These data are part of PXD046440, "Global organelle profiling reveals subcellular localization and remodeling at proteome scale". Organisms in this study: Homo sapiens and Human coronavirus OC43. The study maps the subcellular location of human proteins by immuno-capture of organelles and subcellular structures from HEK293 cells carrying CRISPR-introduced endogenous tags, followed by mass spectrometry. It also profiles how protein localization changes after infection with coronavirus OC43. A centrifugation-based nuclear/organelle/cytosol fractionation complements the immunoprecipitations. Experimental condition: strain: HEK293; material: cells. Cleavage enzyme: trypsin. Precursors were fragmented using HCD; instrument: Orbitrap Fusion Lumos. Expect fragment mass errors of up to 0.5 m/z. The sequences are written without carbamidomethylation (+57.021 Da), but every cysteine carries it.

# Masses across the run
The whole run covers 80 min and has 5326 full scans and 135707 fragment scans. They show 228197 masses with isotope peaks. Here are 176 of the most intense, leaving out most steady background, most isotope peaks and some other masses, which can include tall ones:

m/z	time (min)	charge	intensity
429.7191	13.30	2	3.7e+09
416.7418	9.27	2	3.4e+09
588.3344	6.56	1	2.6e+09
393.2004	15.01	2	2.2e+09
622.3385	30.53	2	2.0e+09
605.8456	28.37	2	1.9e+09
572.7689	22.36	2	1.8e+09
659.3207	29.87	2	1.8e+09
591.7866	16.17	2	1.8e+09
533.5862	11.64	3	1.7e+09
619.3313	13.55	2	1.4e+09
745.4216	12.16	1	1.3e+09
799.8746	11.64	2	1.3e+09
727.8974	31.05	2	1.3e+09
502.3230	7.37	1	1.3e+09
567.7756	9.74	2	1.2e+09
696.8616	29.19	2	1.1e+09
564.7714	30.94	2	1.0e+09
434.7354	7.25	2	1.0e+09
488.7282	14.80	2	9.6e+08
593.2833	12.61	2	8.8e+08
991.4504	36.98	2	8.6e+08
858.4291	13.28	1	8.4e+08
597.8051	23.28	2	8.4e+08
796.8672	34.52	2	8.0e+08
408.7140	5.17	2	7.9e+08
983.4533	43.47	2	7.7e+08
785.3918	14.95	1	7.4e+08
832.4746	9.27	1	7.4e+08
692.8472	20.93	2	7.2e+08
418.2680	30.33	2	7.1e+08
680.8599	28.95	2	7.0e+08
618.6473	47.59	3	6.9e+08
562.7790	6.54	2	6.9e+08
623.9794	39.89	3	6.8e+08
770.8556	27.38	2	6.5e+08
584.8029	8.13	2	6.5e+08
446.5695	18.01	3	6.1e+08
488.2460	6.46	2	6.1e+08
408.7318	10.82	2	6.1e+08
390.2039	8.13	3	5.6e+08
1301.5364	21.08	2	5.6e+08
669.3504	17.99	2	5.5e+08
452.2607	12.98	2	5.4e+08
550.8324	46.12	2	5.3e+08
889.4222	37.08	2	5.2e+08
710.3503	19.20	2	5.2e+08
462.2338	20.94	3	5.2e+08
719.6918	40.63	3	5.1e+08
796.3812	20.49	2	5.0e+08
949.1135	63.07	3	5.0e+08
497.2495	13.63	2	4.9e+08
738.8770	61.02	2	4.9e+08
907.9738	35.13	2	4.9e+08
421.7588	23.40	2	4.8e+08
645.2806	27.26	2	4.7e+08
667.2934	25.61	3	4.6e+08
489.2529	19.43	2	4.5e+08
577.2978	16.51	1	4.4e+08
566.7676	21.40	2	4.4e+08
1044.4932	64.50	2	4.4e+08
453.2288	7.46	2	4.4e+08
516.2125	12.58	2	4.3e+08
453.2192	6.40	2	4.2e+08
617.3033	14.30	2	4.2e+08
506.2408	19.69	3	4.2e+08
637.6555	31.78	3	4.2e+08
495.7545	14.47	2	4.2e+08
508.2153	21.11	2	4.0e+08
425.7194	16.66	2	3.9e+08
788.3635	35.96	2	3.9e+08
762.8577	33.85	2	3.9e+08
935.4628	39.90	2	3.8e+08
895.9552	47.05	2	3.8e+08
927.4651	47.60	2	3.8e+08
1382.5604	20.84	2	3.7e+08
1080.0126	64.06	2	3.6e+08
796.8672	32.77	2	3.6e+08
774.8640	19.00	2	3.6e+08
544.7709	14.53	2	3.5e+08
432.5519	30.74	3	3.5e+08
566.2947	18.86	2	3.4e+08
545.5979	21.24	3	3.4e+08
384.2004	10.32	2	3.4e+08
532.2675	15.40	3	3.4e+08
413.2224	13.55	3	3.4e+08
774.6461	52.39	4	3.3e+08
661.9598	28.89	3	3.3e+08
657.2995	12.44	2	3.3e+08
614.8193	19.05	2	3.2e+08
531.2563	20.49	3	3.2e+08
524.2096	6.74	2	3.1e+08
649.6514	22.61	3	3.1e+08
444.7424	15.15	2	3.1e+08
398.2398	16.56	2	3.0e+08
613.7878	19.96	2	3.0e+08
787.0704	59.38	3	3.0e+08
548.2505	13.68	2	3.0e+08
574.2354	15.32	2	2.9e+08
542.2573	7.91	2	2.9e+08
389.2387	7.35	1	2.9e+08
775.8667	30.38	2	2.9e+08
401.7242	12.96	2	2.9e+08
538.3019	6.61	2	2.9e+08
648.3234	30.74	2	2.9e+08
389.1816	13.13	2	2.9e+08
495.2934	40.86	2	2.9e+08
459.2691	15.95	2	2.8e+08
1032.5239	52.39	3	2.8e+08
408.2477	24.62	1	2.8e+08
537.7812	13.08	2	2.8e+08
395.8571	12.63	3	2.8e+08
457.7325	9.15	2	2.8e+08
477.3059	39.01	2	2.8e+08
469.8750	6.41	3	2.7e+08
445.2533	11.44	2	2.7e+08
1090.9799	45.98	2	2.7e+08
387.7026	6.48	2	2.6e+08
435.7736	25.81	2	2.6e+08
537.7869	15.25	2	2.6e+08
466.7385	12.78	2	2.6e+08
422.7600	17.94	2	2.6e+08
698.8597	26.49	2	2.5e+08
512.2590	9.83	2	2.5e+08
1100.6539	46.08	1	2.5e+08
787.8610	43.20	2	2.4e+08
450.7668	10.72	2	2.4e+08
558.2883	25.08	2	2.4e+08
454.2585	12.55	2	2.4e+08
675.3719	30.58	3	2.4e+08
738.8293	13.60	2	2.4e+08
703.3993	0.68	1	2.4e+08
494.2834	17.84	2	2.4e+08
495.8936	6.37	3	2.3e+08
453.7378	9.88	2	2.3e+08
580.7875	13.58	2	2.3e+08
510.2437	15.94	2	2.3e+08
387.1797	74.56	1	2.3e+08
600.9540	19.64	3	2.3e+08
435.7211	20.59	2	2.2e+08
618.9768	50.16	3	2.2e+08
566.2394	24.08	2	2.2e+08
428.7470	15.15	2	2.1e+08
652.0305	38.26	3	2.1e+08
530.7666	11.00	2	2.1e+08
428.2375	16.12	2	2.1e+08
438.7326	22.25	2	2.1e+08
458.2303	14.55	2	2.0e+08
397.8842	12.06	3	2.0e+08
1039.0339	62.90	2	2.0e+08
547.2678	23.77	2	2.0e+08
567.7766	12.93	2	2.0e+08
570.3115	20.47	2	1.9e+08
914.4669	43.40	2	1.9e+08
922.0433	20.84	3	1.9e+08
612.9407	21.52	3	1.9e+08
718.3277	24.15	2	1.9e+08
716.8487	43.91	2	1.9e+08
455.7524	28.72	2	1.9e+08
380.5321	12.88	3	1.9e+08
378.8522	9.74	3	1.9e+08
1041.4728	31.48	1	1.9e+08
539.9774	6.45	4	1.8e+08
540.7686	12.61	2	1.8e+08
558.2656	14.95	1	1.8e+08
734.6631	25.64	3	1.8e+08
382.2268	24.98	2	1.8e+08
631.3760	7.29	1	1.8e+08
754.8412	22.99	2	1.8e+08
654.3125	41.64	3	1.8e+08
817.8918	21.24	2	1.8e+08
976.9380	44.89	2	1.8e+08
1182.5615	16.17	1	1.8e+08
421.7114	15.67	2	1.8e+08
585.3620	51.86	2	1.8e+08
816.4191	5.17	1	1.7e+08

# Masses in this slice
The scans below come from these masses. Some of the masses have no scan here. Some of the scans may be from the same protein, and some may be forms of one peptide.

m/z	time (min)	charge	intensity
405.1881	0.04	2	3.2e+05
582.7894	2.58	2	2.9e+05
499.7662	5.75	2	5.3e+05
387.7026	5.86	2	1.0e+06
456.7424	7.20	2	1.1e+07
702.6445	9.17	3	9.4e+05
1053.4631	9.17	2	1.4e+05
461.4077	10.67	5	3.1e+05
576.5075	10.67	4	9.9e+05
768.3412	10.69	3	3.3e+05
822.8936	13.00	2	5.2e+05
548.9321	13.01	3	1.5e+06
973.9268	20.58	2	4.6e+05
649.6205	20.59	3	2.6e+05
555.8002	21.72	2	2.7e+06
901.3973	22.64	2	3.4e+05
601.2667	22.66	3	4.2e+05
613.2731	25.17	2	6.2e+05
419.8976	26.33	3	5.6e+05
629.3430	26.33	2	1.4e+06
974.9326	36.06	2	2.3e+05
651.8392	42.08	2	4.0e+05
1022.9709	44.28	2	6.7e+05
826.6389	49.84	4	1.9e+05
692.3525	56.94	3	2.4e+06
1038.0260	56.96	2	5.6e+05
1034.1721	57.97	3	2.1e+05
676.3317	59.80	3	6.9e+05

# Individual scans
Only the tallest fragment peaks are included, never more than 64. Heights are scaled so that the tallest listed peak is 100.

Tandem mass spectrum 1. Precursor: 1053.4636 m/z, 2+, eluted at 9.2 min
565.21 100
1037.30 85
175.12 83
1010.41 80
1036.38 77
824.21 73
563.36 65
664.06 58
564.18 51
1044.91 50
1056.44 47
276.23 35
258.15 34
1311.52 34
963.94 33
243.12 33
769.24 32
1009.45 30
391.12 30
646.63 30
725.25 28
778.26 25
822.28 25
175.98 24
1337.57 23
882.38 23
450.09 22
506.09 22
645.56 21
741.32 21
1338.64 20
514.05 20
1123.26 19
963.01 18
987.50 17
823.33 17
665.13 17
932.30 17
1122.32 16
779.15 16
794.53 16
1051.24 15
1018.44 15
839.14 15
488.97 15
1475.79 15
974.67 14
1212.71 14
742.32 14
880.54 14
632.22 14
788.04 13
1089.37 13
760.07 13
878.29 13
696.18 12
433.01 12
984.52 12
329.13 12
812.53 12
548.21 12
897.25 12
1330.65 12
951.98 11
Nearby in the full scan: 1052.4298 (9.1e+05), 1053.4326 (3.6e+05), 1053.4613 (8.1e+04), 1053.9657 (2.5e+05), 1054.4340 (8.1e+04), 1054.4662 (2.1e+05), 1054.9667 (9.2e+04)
Top candidate: IETSSNHSQASSVNGTDDEK
Estimated probability: 99%
Peak labels:
243.12,b2+
276.23,y2+
391.12,y3+
506.09,y4+
632.22,b6+
664.06,y6+
665.13,y6+ isotope
741.32,a7+
769.24,b7+
778.26,y7+
779.15,y7+ isotope
932.30,y18++
984.52,b9+
1122.32,y11+
1311.52,b13-NH3+
1337.57,y13+
1338.64,y13+ isotope

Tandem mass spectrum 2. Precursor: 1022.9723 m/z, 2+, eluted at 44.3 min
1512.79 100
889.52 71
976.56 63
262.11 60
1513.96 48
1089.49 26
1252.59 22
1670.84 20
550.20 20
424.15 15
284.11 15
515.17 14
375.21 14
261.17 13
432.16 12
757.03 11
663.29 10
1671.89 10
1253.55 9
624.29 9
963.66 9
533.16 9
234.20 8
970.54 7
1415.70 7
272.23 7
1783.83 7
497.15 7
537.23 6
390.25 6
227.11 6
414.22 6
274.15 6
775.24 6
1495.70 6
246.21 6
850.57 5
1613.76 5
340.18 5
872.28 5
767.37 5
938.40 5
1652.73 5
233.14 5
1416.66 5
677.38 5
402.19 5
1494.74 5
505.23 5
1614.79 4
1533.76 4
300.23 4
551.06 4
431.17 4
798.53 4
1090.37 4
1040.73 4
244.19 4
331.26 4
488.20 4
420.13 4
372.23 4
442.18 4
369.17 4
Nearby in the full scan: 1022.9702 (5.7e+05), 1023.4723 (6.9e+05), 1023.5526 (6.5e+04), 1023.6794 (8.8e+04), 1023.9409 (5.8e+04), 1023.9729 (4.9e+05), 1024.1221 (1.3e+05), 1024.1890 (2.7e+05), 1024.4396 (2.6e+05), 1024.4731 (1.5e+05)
Top candidate: TCIGTPYYLSPEICENK
Estimated probability: 99%
Peak labels:
234.20,a2+
261.17,y2+
262.11,b2+
372.23,y3-H2O+
375.21,b3+
390.25,y3+
414.22,b4-H2O+
432.16,b4+
505.23,a5+
515.17,b5-H2O+
533.16,b5+ or y4-NH3+
550.20,y4+
551.06,y4+ isotope
663.29,y5+
757.03,y12++
798.53,y13-H2O++
889.52,y7+
938.40,b8-H2O+
963.66,y16-H2O++
976.56,y8+
1089.49,y9+
1090.37,y9+ isotope
1252.59,y10+
1415.70,y11+
1416.66,y11+ isotope
1494.74,y12-H2O+
1512.79,y12+
1513.96,y12+ isotope
1613.76,y13+
1614.79,y13+ isotope
1652.73,y14-H2O+
1670.84,y14+
1671.89,y14+ isotope
1783.83,y15+

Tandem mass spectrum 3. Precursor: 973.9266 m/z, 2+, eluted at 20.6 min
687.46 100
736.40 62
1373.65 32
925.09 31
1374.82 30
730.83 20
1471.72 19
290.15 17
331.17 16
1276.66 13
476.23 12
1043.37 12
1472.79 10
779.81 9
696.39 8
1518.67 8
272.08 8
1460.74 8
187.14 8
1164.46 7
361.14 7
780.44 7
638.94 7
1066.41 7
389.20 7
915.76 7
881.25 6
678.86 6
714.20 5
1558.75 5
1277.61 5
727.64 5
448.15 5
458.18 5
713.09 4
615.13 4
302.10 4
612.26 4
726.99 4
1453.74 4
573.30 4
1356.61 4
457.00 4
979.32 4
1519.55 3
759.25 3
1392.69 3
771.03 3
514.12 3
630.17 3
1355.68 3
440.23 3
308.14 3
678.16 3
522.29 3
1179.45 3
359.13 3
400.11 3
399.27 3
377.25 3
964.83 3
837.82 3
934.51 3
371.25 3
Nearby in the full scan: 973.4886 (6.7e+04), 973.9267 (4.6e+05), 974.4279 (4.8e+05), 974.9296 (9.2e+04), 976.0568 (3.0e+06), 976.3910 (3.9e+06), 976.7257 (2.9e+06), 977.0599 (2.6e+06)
Top candidate: SSDVSPPLGQHETGGS(+79.97)PSK
Estimated probability: 95%
Peak labels:
272.08,b3-H2O+
290.15,b3+
331.17,y3+
361.14,a4+
371.25,b4-H2O+
389.20,b4+
400.11,y4-H3PO4+
448.15,a5+
458.18,b5-H2O+
476.23,b5+
573.30,b6+
612.26,y6+
638.94,y13-H3PO4++
687.46,y14-H3PO4++
696.39,y7-NH3+
730.83,y15-H3PO4++
736.40,y14++
779.81,y15++
925.09,precursor-H3PO4++
1066.41,y11-H3PO4+
1164.46,y11+
1276.66,y13-H3PO4+
1356.61,y13-H2O+
1373.65,y14-H3PO4+
1374.82,y14-H3PO4+ isotope
1392.69,b14+
1453.74,y14-H2O+
1460.74,y15-H3PO4+
1471.72,y14+
1472.79,y14+ isotope
1518.67,b16-H3PO4+
1519.55,b16-H3PO4+ isotope
1558.75,y15+

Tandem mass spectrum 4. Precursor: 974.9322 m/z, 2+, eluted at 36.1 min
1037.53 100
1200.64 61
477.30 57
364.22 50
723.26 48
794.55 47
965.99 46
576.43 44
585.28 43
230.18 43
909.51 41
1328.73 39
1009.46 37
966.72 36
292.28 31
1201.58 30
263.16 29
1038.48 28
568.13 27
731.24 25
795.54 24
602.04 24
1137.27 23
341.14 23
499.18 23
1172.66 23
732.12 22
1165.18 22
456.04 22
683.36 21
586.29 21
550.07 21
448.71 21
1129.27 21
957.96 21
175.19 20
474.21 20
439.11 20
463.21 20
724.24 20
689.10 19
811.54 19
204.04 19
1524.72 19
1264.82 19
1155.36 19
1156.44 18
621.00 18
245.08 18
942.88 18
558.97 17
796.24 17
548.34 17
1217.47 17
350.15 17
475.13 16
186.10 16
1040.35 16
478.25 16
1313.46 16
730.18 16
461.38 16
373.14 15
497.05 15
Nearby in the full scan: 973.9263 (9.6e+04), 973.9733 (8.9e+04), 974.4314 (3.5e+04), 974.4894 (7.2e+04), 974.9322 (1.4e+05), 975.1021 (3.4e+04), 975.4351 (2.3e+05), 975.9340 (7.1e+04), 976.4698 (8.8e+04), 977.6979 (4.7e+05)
Top candidate: ILHLVM(+15.99)ADGAYQEDNDE
Estimated probability: 99%
Peak labels:
245.08,y2-H2O+
263.16,y2+
364.22,b3+
474.21,y4-H2O+
477.30,b4+
478.25,b4+ isotope
548.34,a5+
576.43,b5+
723.26,b6+
724.24,b6+ isotope
731.24,y6-H2O+
794.55,b7+
795.54,b7+ isotope
909.51,b8+
965.99,precursor-H2O++
1037.53,b10+
1038.48,b10+ isotope
1040.35,y9+
1155.36,y10+
1172.66,a11+
1200.64,b11+
1201.58,b11+ isotope
1328.73,b12+

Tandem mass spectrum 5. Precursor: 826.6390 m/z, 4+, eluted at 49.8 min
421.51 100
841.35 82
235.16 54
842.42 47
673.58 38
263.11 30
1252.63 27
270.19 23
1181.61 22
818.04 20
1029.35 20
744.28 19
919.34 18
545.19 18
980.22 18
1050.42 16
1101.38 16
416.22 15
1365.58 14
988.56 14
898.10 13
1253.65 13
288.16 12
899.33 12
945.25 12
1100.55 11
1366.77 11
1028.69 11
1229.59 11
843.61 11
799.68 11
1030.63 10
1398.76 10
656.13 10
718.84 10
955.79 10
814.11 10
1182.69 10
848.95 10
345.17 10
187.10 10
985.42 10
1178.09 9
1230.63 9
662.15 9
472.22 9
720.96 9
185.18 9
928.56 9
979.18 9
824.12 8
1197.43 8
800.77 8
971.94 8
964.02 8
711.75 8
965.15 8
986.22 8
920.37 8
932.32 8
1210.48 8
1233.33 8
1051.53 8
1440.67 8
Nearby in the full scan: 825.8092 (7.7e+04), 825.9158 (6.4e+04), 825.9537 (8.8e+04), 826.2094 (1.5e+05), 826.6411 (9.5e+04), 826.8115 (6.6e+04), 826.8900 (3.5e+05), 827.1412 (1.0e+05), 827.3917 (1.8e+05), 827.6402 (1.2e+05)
Top candidate: VYMGDSDVYTVHHVVWSVEDGSPAQEAGLR
Estimated probability: 99%
Peak labels:
235.16,a2+
263.11,b2+
270.19,y2-H2O+
288.16,y2+
345.17,y3+
416.22,y4+
421.51,y8++
545.19,y5+
673.58,y6+
744.28,y7+
841.35,y8+
842.42,y8+ isotope
928.56,y9+
945.25,b16++
985.42,y10+
988.56,b17++
1100.55,y11+
1229.59,y12+

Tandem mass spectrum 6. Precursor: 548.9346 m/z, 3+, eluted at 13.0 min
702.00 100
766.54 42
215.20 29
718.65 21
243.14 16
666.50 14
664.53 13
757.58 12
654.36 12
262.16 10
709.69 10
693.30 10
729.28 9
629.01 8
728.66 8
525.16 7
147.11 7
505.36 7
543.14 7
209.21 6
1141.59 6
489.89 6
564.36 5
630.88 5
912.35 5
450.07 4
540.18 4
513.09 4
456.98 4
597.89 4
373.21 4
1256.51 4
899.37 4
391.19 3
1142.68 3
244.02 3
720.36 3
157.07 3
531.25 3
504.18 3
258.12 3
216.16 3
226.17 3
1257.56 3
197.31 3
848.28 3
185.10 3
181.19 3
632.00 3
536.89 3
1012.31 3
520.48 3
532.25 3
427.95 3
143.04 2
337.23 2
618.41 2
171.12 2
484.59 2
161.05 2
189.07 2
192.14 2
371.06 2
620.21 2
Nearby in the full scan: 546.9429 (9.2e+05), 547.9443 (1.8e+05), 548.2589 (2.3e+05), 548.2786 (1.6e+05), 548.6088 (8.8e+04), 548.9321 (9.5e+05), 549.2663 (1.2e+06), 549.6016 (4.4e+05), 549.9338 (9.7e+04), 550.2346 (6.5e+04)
Top candidate: LEAAERDNQNLEDK
Estimated probability: 90%
Peak labels:
147.11,y1+
215.20,a2+
243.14,b2+
262.16,y2+
373.21,y3-H2O+
391.19,y3+
504.18,y4+
618.41,y5+
630.88,y10++
666.50,y11++
693.30,y12-NH3++ or y12-H2O++
702.00,y12++
729.28,y6-NH3+
757.58,y13-H2O++
766.54,y13++
899.37,b8+
1141.59,b10+
1142.68,b10+ isotope

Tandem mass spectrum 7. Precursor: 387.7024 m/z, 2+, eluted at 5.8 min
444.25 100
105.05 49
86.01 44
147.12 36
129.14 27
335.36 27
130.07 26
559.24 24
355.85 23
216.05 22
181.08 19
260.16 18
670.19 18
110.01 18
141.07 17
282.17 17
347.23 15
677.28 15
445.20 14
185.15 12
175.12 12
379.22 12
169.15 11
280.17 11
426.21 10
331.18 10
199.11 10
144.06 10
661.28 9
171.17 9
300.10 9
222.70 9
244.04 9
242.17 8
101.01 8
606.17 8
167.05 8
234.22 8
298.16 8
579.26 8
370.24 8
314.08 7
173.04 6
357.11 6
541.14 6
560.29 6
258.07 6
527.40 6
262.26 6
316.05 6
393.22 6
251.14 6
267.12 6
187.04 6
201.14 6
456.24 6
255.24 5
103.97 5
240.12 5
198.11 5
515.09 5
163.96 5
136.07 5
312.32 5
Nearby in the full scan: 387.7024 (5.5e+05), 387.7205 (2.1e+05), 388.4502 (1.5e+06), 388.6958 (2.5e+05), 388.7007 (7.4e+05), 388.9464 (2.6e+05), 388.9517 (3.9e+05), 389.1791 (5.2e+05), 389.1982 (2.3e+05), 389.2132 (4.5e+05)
Top candidate: SQDPSLK
Estimated probability: 98%
Peak labels:
86.01,imm L/I
129.14,y1-H2O+
147.12,y1+
198.11,b2-H2O+
199.11,b2-NH3+
216.05,b2+
222.70,y4++
242.17,y2-H2O+
260.16,y2+
280.17,y5++
314.08,b3-NH3+
331.18,b3+
347.23,y3+
426.21,y4-H2O+
444.25,y4+
445.20,y4+ isotope
515.09,b5+
559.24,y5+
560.29,y5+ isotope

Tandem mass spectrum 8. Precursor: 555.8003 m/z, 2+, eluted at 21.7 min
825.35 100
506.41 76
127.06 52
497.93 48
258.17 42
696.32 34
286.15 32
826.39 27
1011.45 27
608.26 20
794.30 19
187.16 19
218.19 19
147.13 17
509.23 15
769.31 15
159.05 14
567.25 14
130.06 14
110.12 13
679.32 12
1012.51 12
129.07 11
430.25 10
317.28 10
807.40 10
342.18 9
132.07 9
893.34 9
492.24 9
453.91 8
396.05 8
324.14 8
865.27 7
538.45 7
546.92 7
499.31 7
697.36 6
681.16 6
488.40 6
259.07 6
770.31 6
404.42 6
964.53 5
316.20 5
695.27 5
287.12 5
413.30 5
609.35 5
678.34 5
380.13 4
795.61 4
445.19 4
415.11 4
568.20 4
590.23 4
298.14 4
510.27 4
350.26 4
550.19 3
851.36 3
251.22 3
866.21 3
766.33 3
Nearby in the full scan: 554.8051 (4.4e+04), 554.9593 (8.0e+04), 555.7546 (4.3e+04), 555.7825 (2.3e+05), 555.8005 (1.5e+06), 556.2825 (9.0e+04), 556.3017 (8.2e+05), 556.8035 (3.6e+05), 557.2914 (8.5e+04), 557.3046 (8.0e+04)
Top candidate: VWEEHLVAK
Estimated probability: 99%
Peak labels:
110.12,imm H
129.07,y1-H2O+
130.06,y1-NH3+
147.13,y1+
159.05,imm W
218.19,y2+
258.17,a2+
286.15,b2+
317.28,y3+
415.11,b3+
430.25,y4+
506.41,y8++
546.92,precursor-H2O++
550.19,y5-NH3+
567.25,y5+
568.20,y5+ isotope
678.34,y6-H2O+
679.32,y6-NH3+
681.16,b5+
696.32,y6+
697.36,y6+ isotope
766.33,a6+
794.30,b6+
807.40,y7-H2O+
825.35,y7+
826.39,y7+ isotope
893.34,b7+
964.53,b8+
1011.45,y8+
1012.51,y8+ isotope

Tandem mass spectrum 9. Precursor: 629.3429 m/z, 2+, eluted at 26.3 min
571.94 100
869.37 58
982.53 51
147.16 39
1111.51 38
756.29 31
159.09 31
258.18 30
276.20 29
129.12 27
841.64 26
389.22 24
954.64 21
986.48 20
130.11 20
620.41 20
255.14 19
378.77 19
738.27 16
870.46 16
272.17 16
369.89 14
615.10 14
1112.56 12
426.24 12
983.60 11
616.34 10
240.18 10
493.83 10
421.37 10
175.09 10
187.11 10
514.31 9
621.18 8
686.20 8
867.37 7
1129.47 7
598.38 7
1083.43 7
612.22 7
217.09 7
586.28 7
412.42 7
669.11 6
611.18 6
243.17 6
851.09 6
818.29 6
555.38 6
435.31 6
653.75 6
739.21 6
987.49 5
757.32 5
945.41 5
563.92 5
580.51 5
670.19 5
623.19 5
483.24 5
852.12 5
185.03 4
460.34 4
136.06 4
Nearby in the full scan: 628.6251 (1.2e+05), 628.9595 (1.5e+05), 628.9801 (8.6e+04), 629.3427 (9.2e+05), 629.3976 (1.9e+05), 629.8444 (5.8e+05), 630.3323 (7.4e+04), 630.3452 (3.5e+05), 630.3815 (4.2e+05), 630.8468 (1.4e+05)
Top candidate: DRPSVNSILEK
Estimated probability: 99%
Peak labels:
129.12,y1-H2O+
147.16,y1+
255.14,b2-NH3+
258.18,y2-H2O+
272.17,b2+
276.20,y2+
378.77,b7++
389.22,y3+
493.83,y9++
555.38,b5+
571.94,y10++
620.41,precursor-H2O++
738.27,b7-H2O+
756.29,b7+
757.32,b7+ isotope
869.37,b8+
870.46,b8+ isotope
982.53,b9+
983.60,b9+ isotope
986.48,y9+
987.49,y9+ isotope
1111.51,b10+
1112.56,b10+ isotope

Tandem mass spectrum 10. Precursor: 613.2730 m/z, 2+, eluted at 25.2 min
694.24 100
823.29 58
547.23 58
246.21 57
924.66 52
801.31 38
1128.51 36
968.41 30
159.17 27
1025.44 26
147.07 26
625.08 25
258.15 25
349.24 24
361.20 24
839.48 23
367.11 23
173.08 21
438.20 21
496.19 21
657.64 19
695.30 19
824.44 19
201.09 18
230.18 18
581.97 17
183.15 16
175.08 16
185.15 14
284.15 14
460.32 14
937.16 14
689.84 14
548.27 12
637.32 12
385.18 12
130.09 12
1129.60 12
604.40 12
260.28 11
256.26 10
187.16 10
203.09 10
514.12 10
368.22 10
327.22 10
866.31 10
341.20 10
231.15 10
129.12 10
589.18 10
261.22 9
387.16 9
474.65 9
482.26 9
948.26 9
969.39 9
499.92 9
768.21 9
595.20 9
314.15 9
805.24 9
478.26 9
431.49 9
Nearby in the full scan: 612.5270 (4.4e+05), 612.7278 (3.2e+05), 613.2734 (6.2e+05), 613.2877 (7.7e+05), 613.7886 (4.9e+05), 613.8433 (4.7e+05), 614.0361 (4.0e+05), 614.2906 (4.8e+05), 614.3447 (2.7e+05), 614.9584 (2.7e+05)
Top candidate: PCESDFETIK
Estimated probability: 99%
Peak labels:
129.12,y1-H2O+
130.09,y1-NH3+
147.07,y1+
230.18,a2+
258.15,b2+
260.28,y2+
361.20,y3+
387.16,b3+
589.18,b5+
604.40,precursor-H2O++
637.32,y5+
839.48,y7+
948.26,b8-H2O+
968.41,y8+
969.39,y8+ isotope
1128.51,y9+
1129.60,y9+ isotope

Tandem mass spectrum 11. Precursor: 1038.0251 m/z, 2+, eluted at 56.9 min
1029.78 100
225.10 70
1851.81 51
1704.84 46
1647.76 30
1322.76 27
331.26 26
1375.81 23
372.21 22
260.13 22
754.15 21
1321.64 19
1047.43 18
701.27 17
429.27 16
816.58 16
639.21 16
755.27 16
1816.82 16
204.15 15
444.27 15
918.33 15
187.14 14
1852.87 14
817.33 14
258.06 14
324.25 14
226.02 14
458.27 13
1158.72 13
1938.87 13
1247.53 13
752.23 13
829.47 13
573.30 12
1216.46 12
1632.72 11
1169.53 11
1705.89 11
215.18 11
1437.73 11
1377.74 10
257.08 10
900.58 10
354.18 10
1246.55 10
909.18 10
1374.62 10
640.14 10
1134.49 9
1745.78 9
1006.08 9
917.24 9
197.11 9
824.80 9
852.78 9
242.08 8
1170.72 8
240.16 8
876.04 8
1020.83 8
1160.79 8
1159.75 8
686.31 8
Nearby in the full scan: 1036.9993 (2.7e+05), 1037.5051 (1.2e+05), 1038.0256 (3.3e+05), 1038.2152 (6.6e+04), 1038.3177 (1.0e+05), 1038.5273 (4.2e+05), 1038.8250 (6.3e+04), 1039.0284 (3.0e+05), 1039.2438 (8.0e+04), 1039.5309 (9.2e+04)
Top candidate: HSFGPLDYESLQQELALK
Estimated probability: 99%
Peak labels:
197.11,a2+
225.10,b2+
242.08,y2-H2O+
260.13,y2+
331.26,y3+
354.18,b3-H2O+
372.21,b3+
429.27,b4+
444.27,y4+
573.30,y5+
639.21,b6+
701.27,y6+
754.15,b7+
816.58,b14++
829.47,y7+
917.24,b8+
1158.72,y10+
1159.75,y10+ isotope
1246.55,b11+
1321.64,y11+
1374.62,b12+

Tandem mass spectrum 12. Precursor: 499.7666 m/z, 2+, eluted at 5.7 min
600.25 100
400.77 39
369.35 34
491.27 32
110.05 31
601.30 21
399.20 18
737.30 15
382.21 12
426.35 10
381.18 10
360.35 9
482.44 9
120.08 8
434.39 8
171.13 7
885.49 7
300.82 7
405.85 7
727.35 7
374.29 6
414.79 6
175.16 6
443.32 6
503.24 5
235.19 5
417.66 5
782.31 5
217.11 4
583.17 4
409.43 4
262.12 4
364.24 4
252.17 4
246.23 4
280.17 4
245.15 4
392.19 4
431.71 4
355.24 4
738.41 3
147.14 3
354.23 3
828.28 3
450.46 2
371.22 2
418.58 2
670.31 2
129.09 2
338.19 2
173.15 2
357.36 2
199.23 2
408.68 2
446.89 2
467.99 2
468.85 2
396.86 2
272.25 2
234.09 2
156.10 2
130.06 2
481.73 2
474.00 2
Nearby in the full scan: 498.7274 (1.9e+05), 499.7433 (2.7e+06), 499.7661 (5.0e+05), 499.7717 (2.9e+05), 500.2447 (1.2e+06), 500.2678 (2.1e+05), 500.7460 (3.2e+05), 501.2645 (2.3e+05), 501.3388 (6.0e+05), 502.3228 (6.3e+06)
Top candidate: LGTGGTHEVK
Estimated probability: 99%
Peak labels:
110.05,imm H
129.09,y1-H2O+
147.14,y1+
171.13,b2+
246.23,y2+
670.31,y6+
727.35,y7+
885.49,y9+

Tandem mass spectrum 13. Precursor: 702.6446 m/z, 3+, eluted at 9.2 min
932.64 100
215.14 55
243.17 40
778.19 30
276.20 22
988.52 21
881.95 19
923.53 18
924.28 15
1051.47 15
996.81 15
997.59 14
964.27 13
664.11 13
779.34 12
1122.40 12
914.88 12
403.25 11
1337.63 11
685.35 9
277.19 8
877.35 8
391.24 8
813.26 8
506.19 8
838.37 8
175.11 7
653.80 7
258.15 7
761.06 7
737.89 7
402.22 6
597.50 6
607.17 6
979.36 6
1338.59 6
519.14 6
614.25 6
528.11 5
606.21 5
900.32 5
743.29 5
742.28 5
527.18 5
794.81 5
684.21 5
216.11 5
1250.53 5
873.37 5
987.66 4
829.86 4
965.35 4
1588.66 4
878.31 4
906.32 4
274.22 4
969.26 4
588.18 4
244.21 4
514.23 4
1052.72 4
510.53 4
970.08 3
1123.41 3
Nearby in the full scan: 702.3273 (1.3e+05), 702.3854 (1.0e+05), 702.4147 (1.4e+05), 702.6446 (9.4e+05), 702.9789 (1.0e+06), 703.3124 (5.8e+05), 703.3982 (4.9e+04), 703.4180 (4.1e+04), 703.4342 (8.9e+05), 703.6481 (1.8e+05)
Same neutral mass as scan 1, in a different charge state and at about the same time. The peaks in common include scan 1's y2+, y3+, y4+, y6+, y7+, y11+, y13+ and y18++.
Top candidate: IETSSNHSQASSVNGTDDEK
Estimated probability: 99%
Peak labels:
215.14,a2+
243.17,b2+
258.15,y2-H2O+
276.20,y2+
391.24,y3+
403.25,a4+
506.19,y4+
606.21,b12-H2O++
607.17,y5+
614.25,b6-H2O+
664.11,y6+
737.89,y14++
778.19,y7+
779.34,y7+ isotope
794.81,y15++
877.35,y8+
878.31,y8+ isotope
881.95,y17++
923.53,y18-H2O++
932.64,y18++
964.27,y9+
965.35,y9+ isotope
996.81,y19++
1051.47,y10+
1122.40,y11+
1123.41,y11+ isotope
1250.53,y12+
1337.63,y13+
1338.59,y13+ isotope
1588.66,y15+

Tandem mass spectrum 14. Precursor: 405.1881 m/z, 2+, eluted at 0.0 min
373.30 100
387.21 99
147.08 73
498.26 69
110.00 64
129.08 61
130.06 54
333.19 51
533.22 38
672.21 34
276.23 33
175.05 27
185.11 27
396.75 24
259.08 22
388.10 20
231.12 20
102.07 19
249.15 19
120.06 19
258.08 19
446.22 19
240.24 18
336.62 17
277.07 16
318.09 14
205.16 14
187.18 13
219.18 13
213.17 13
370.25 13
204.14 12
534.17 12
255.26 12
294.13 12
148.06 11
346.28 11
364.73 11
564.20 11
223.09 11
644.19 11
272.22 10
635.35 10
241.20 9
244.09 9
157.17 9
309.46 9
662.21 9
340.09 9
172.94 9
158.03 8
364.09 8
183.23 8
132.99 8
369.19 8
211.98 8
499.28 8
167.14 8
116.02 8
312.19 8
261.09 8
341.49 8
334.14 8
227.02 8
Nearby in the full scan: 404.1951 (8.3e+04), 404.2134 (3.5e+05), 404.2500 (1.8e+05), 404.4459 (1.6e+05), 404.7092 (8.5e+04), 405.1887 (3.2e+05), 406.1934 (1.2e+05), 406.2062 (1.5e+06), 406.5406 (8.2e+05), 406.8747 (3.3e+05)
Top candidate: M(+15.99)ESLGEK
Estimated probability: 99%
Peak labels:
120.06,a1+
129.08,y1-H2O+
147.08,y1+
249.15,a2+
258.08,y2-H2O+ or y5-H2O++
259.08,b2-H2O+ or y2-NH3+
276.23,y2+
277.07,b2+
333.19,y3+
364.09,b3+
446.22,y4+
533.22,y5+
662.21,y6+

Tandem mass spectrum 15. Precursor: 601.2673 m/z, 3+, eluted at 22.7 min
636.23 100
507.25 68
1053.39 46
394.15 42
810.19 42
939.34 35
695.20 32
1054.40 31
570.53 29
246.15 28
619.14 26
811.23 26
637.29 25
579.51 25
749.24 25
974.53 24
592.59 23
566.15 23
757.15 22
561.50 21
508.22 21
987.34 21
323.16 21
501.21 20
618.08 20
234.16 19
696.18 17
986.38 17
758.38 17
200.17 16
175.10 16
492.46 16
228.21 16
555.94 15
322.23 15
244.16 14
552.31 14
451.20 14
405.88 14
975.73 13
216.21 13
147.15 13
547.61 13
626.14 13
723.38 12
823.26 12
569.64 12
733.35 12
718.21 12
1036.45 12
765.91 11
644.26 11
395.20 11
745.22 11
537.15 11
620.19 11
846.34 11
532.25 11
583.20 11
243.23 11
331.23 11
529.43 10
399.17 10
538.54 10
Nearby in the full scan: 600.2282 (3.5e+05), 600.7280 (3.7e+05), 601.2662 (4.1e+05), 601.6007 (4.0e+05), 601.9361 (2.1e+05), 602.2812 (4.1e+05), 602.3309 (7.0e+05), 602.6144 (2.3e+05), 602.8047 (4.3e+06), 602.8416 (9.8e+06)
Top candidate: AIHEDEDENIEICSK
Estimated probability: 99%
Peak labels:
147.15,y1+
234.16,y2+
322.23,b3+
394.15,y3+
395.20,y3+ isotope
405.88,b7++
451.20,b4+
507.25,y4+
508.22,y4+ isotope
566.15,b5+
636.23,y5+
637.29,y5+ isotope
695.20,b6+
696.18,b6+ isotope
749.24,y6+
810.19,b7+
811.23,b7+ isotope
846.34,y7-NH3+
939.34,b8+
1053.39,b9+
1054.40,b9+ isotope

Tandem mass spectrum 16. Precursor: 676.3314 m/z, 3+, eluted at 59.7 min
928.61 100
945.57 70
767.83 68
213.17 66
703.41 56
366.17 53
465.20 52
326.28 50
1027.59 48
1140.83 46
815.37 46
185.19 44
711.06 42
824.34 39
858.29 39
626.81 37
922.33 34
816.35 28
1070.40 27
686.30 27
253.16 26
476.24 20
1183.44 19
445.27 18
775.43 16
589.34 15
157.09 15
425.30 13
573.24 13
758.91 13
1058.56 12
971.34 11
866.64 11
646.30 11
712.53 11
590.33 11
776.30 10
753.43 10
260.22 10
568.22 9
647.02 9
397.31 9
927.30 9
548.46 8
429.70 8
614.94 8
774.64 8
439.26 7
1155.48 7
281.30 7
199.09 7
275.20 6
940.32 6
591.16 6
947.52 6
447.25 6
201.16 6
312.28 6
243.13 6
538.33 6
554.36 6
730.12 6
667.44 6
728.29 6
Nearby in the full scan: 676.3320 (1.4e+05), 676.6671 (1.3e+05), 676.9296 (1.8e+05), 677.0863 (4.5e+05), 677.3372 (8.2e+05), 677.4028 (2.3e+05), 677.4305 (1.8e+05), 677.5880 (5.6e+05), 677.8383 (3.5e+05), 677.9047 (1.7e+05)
Top candidate: SSPPSAGNSPSSLKFPSSHR
Estimated probability: 45%
Lower-ranked matches: none of these (prob. 55%)
Peak labels:
157.09,b2-H2O+ or y1-H2O+
312.28,y2+
429.70,y7++
476.24,b11-H2O++ or y13-H2O+++
573.24,y10++
815.37,b17++
858.29,y7+ or b18++
927.30,y18++ or b19++
971.34,y8+
1058.56,y9+

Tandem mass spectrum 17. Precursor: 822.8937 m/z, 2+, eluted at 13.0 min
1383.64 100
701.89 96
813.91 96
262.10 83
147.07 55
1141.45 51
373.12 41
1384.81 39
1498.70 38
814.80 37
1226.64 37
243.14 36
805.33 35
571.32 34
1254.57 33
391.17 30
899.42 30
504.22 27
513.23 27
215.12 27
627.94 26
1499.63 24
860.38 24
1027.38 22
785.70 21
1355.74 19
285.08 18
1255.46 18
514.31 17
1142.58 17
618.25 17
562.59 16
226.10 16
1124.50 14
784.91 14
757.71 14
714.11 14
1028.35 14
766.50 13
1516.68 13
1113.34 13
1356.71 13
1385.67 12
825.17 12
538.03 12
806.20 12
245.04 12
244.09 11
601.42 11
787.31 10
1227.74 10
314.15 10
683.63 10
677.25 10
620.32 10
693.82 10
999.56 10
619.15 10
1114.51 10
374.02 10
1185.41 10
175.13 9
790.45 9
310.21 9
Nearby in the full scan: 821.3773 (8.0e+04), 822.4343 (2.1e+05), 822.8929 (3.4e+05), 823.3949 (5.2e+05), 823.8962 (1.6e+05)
Same neutral mass as scan 6, at another charge and at about the same time. The peaks in common include that scan's b10+, y1+, y2+, y3+, y4+, y5+, y12++ and y13++.
Top candidate: LEAAERDNQNLEDK
Estimated probability: 99%
Peak labels:
147.07,y1+
215.12,a2+
226.10,b2-NH3+
243.14,b2+
245.04,y2-NH3+
262.10,y2+
314.15,b3+
373.12,y3-H2O+
374.02,y3-H2O+ isotope
391.17,y3+
504.22,y4+
571.32,b10++
618.25,y5+
627.94,b11++
701.89,y12++
766.50,y13++
813.91,precursor-H2O++
860.38,y7+
899.42,b8+
1027.38,b9+
1028.35,b9+ isotope
1124.50,b10-NH3+
1141.45,b10+
1142.58,b10+ isotope
1254.57,b11+
1255.46,b11+ isotope
1383.64,b12+
1384.81,b12+ isotope
1498.70,b13+
1499.63,b13+ isotope

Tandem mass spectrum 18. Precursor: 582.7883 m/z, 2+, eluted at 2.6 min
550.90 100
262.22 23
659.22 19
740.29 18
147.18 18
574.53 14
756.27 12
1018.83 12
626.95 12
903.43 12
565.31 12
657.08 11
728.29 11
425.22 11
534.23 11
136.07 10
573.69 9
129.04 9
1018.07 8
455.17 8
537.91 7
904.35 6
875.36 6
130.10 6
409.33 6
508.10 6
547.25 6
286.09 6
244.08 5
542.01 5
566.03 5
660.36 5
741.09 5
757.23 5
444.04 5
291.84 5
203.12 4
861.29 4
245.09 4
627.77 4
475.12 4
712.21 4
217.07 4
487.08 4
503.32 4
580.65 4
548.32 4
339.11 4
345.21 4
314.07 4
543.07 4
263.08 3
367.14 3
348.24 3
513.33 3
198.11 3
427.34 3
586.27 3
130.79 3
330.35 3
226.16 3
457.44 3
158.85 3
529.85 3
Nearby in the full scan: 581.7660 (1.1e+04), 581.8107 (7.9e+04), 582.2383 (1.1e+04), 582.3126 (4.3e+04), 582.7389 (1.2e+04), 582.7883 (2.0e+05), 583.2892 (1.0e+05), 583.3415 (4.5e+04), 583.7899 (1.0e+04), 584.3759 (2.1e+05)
Top candidate: RNSEVAVM(+15.99)DK
Estimated probability: 98%
Peak labels:
129.04,a1+ or y1-H2O+
147.18,y1+
244.08,y2-H2O+
262.22,y2+
330.35,a3+
409.33,y3+
573.69,precursor-H2O++
586.27,b5+
756.27,b7+
757.23,b7+ isotope
903.43,b8+
904.35,b8+ isotope

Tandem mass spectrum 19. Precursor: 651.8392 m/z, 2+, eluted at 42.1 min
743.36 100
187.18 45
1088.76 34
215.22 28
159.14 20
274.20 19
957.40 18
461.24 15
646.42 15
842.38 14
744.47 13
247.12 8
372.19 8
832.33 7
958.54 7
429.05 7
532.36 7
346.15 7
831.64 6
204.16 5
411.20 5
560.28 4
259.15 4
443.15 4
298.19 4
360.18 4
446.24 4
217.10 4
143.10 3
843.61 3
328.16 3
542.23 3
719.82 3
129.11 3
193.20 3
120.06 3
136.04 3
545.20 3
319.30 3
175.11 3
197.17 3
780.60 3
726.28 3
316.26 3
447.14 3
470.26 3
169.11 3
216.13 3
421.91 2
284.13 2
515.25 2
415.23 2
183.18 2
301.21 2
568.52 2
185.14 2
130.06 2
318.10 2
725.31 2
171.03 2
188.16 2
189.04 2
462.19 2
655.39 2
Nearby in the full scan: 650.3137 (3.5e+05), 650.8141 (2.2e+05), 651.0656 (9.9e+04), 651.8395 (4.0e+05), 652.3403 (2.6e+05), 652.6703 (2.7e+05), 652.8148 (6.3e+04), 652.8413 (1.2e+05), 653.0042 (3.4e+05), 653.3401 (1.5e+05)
Top candidate: TLMDVPTVGDVR
Estimated probability: 99%
Peak labels:
175.11,y1+
187.18,a2+
197.17,b2-H2O+
215.22,b2+
274.20,y2+
318.10,a3+
328.16,b3-H2O+
346.15,b3+
372.19,y3-NH3+ or y7++
443.15,b4-H2O+
446.24,y4+
461.24,b4+
462.19,b4+ isotope
532.36,a5+
542.23,b5-H2O+
560.28,b5+
646.42,y6+
725.31,y7-H2O+
743.36,y7+
744.47,y7+ isotope
842.38,y8+
957.40,y9+
958.54,y9+ isotope
1088.76,y10+

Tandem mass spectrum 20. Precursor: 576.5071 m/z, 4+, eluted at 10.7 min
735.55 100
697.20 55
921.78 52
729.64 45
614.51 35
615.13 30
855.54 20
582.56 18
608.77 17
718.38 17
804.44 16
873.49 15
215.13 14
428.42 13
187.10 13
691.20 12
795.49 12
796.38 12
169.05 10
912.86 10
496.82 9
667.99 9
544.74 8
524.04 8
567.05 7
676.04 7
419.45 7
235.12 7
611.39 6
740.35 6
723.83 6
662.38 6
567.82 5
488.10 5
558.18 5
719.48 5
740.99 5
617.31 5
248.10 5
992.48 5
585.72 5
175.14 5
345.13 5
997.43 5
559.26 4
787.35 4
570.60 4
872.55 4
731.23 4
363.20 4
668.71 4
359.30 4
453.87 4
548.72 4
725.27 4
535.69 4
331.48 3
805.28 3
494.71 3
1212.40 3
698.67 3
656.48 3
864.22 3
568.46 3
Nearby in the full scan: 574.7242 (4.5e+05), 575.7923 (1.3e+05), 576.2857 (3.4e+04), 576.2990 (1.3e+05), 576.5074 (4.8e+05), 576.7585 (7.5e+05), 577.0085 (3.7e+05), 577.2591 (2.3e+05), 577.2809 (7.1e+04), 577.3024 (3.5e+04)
Top candidate: VDSCPHQEETQHHTEEALR
Estimated probability: 99%
Peak labels:
175.14,y1+
187.10,a2+
215.13,b2+
359.30,y3+
428.42,y7++
496.82,y8++
582.56,y14+++
608.77,y15-H2O+++
611.39,y10++
614.51,y15+++
617.31,y5+
656.48,b11++
676.04,y11++
691.20,y17-H2O+++
697.20,y17+++
718.38,y6+
719.48,y6+ isotope
729.64,y18-H2O+++
735.55,y18+++
740.35,y12++
795.49,y13-H2O++
804.44,y13++
855.54,y7+
912.86,y15-H2O++ or y15-NH3++
921.78,y15++
992.48,y8+

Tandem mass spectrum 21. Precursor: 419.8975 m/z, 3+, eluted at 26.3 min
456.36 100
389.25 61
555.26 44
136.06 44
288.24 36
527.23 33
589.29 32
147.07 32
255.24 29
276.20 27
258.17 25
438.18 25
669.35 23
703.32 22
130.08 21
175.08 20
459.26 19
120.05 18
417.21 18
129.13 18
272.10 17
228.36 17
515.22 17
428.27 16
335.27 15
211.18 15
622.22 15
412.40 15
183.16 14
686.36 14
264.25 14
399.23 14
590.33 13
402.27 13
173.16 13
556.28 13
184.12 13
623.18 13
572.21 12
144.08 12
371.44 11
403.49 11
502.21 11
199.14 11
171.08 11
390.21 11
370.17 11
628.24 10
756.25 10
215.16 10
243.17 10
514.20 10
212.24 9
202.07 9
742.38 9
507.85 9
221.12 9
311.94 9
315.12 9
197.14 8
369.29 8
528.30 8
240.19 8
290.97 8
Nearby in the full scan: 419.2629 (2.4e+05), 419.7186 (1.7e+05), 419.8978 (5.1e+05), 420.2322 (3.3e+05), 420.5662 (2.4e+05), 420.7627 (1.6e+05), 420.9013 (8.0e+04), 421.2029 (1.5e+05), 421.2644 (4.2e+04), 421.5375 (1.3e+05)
The same neutral mass as scan 9, in a different charge state and at about the same time. The peaks in common include scan 9's b2+, b5+, b7+, y1+, y2+ and y3+.
Top candidate: DRPSVNSILEK
Estimated probability: 99%
Peak labels:
130.08,y1-NH3+
147.07,y1+
258.17,y2-H2O+
272.10,b2+
276.20,y2+
335.27,b6++
389.25,y3+
390.21,y3+ isotope
438.18,b4-H2O+
456.36,b4+
502.21,y4+
555.26,b5+
589.29,y5+
590.33,y5+ isotope
669.35,b6+
703.32,y6+
756.25,b7+

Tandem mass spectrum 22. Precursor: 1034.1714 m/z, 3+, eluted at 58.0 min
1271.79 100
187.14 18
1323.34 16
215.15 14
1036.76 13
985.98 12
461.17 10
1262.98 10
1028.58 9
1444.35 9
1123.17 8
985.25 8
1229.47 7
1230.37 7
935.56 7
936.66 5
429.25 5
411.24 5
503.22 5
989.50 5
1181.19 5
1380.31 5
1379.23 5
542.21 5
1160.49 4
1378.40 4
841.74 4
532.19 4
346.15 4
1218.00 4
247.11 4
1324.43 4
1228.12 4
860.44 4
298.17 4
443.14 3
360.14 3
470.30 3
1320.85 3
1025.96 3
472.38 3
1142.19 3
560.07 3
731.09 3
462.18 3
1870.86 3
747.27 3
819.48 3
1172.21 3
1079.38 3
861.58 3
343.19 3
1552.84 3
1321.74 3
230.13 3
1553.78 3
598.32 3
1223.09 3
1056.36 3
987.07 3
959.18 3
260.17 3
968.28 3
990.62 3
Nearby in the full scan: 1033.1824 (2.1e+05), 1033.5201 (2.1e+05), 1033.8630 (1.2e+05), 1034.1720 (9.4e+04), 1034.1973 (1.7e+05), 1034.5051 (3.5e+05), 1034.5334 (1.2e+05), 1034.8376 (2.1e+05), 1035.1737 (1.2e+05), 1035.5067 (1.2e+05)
Against scan 19, this peptide measures about 1797.83 Da heavier. The peaks in common include scan 19's b2+, b3+, b4+ and b5+.
Top candidate: TLMDVPTVGDVRQDNLEIDEIEDENIK
Estimated probability: 99%
Peak labels:
187.14,a2+
215.15,b2+
260.17,y2+
346.15,b3+
443.14,b4-H2O+
461.17,b4+
462.18,b4+ isotope
503.22,y4+
542.21,b5-H2O+
560.07,b5+
747.27,y6+
860.44,y7+
989.50,y8+
990.62,y8+ isotope
1036.76,y17++
1172.21,y20++
1262.98,y22-NH3++
1320.85,y23++
1378.40,y24++

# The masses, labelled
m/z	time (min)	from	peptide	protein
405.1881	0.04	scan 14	M(+15.99)ESLGEK	GLS
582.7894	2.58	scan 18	RNSEVAVM(+15.99)DK	TP53BP2
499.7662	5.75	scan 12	LGTGGTHEVK	MAST3
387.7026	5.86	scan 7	SQDPSLK	TP53BP2
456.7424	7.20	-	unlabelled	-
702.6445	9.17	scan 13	IETSSNHSQASSVNGTDDEK	a variant or close relative of HOMER2
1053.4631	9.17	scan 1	IETSSNHSQASSVNGTDDEK	a variant or close relative of HOMER2
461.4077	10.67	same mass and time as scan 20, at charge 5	VDSCPHQEETQHHTEEALR	ARHGAP19
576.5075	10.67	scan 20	VDSCPHQEETQHHTEEALR	ARHGAP19
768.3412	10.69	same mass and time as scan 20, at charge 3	VDSCPHQEETQHHTEEALR	ARHGAP19
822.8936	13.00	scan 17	LEAAERDNQNLEDK	HOMER2
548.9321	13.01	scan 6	LEAAERDNQNLEDK	HOMER2
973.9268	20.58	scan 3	SSDVSPPLGQHETGGS(+79.97)PSK	NEK1
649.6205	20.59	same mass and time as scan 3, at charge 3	SSDVSPPLGQHETGGS(+79.97)PSK	NEK1
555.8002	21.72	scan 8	VWEEHLVAK	NEK1
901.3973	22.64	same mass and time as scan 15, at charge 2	AIHEDEDENIEICSK	NEK1
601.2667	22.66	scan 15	AIHEDEDENIEICSK	NEK1
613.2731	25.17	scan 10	PCESDFETIK	MAST3
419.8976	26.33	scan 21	DRPSVNSILEK	NEK1
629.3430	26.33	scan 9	DRPSVNSILEK	NEK1
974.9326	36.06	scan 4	ILHLVM(+15.99)ADGAYQEDNDE	NEK1
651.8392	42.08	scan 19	TLMDVPTVGDVR	NEK1
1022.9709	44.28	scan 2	TCIGTPYYLSPEICENK	NEK1
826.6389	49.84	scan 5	VYMGDSDVYTVHHVVWSVEDGSPAQEAGLR	MAST3
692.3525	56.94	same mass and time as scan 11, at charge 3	HSFGPLDYESLQQELALK	GLS
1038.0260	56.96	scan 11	HSFGPLDYESLQQELALK	GLS
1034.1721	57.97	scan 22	TLMDVPTVGDVRQDNLEIDEIEDENIK	NEK1
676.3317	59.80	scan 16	SSPPSAGNSPSSLKFPSSHR (only a guess)	KLF3, if the peptide is right

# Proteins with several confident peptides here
- Scans 1, 6, 13 and 17: 2 peptides of Homer protein homolog 2 (HOMER2, Q9NSB8) or of its close relatives.
- Scans 2, 3, 4, 8, 9, 15, 19, 21 and 22: 8 peptides of Serine/threonine-protein kinase Nek1 (NEK1, Q96PY6). These scans cover residues 162-178, 245-255, 637-645, 649-667, 1062-1088, 1211-1225 and 1242-1258 of its 1258 residues.
- Scans 5, 10 and 12: 3 peptides of Microtubule-associated serine/threonine-protein kinase 3 (MAST3, O60307). These scans cover residues 362-371, 626-635 and 969-998 of its 1309 residues.
- Scans 7 and 18: 2 peptides of Apoptosis-stimulating of p53 protein 2 (TP53BP2, Q13625). These scans cover residues 96-102 and 294-303 of its 1128 residues.
- Scans 11 and 14: 2 peptides of Isoform 3 of Glutaminase kidney isoform, mitochondrial (GLS, O94925-3). These scans cover residues 551-568 and 591-597 of its 598 residues.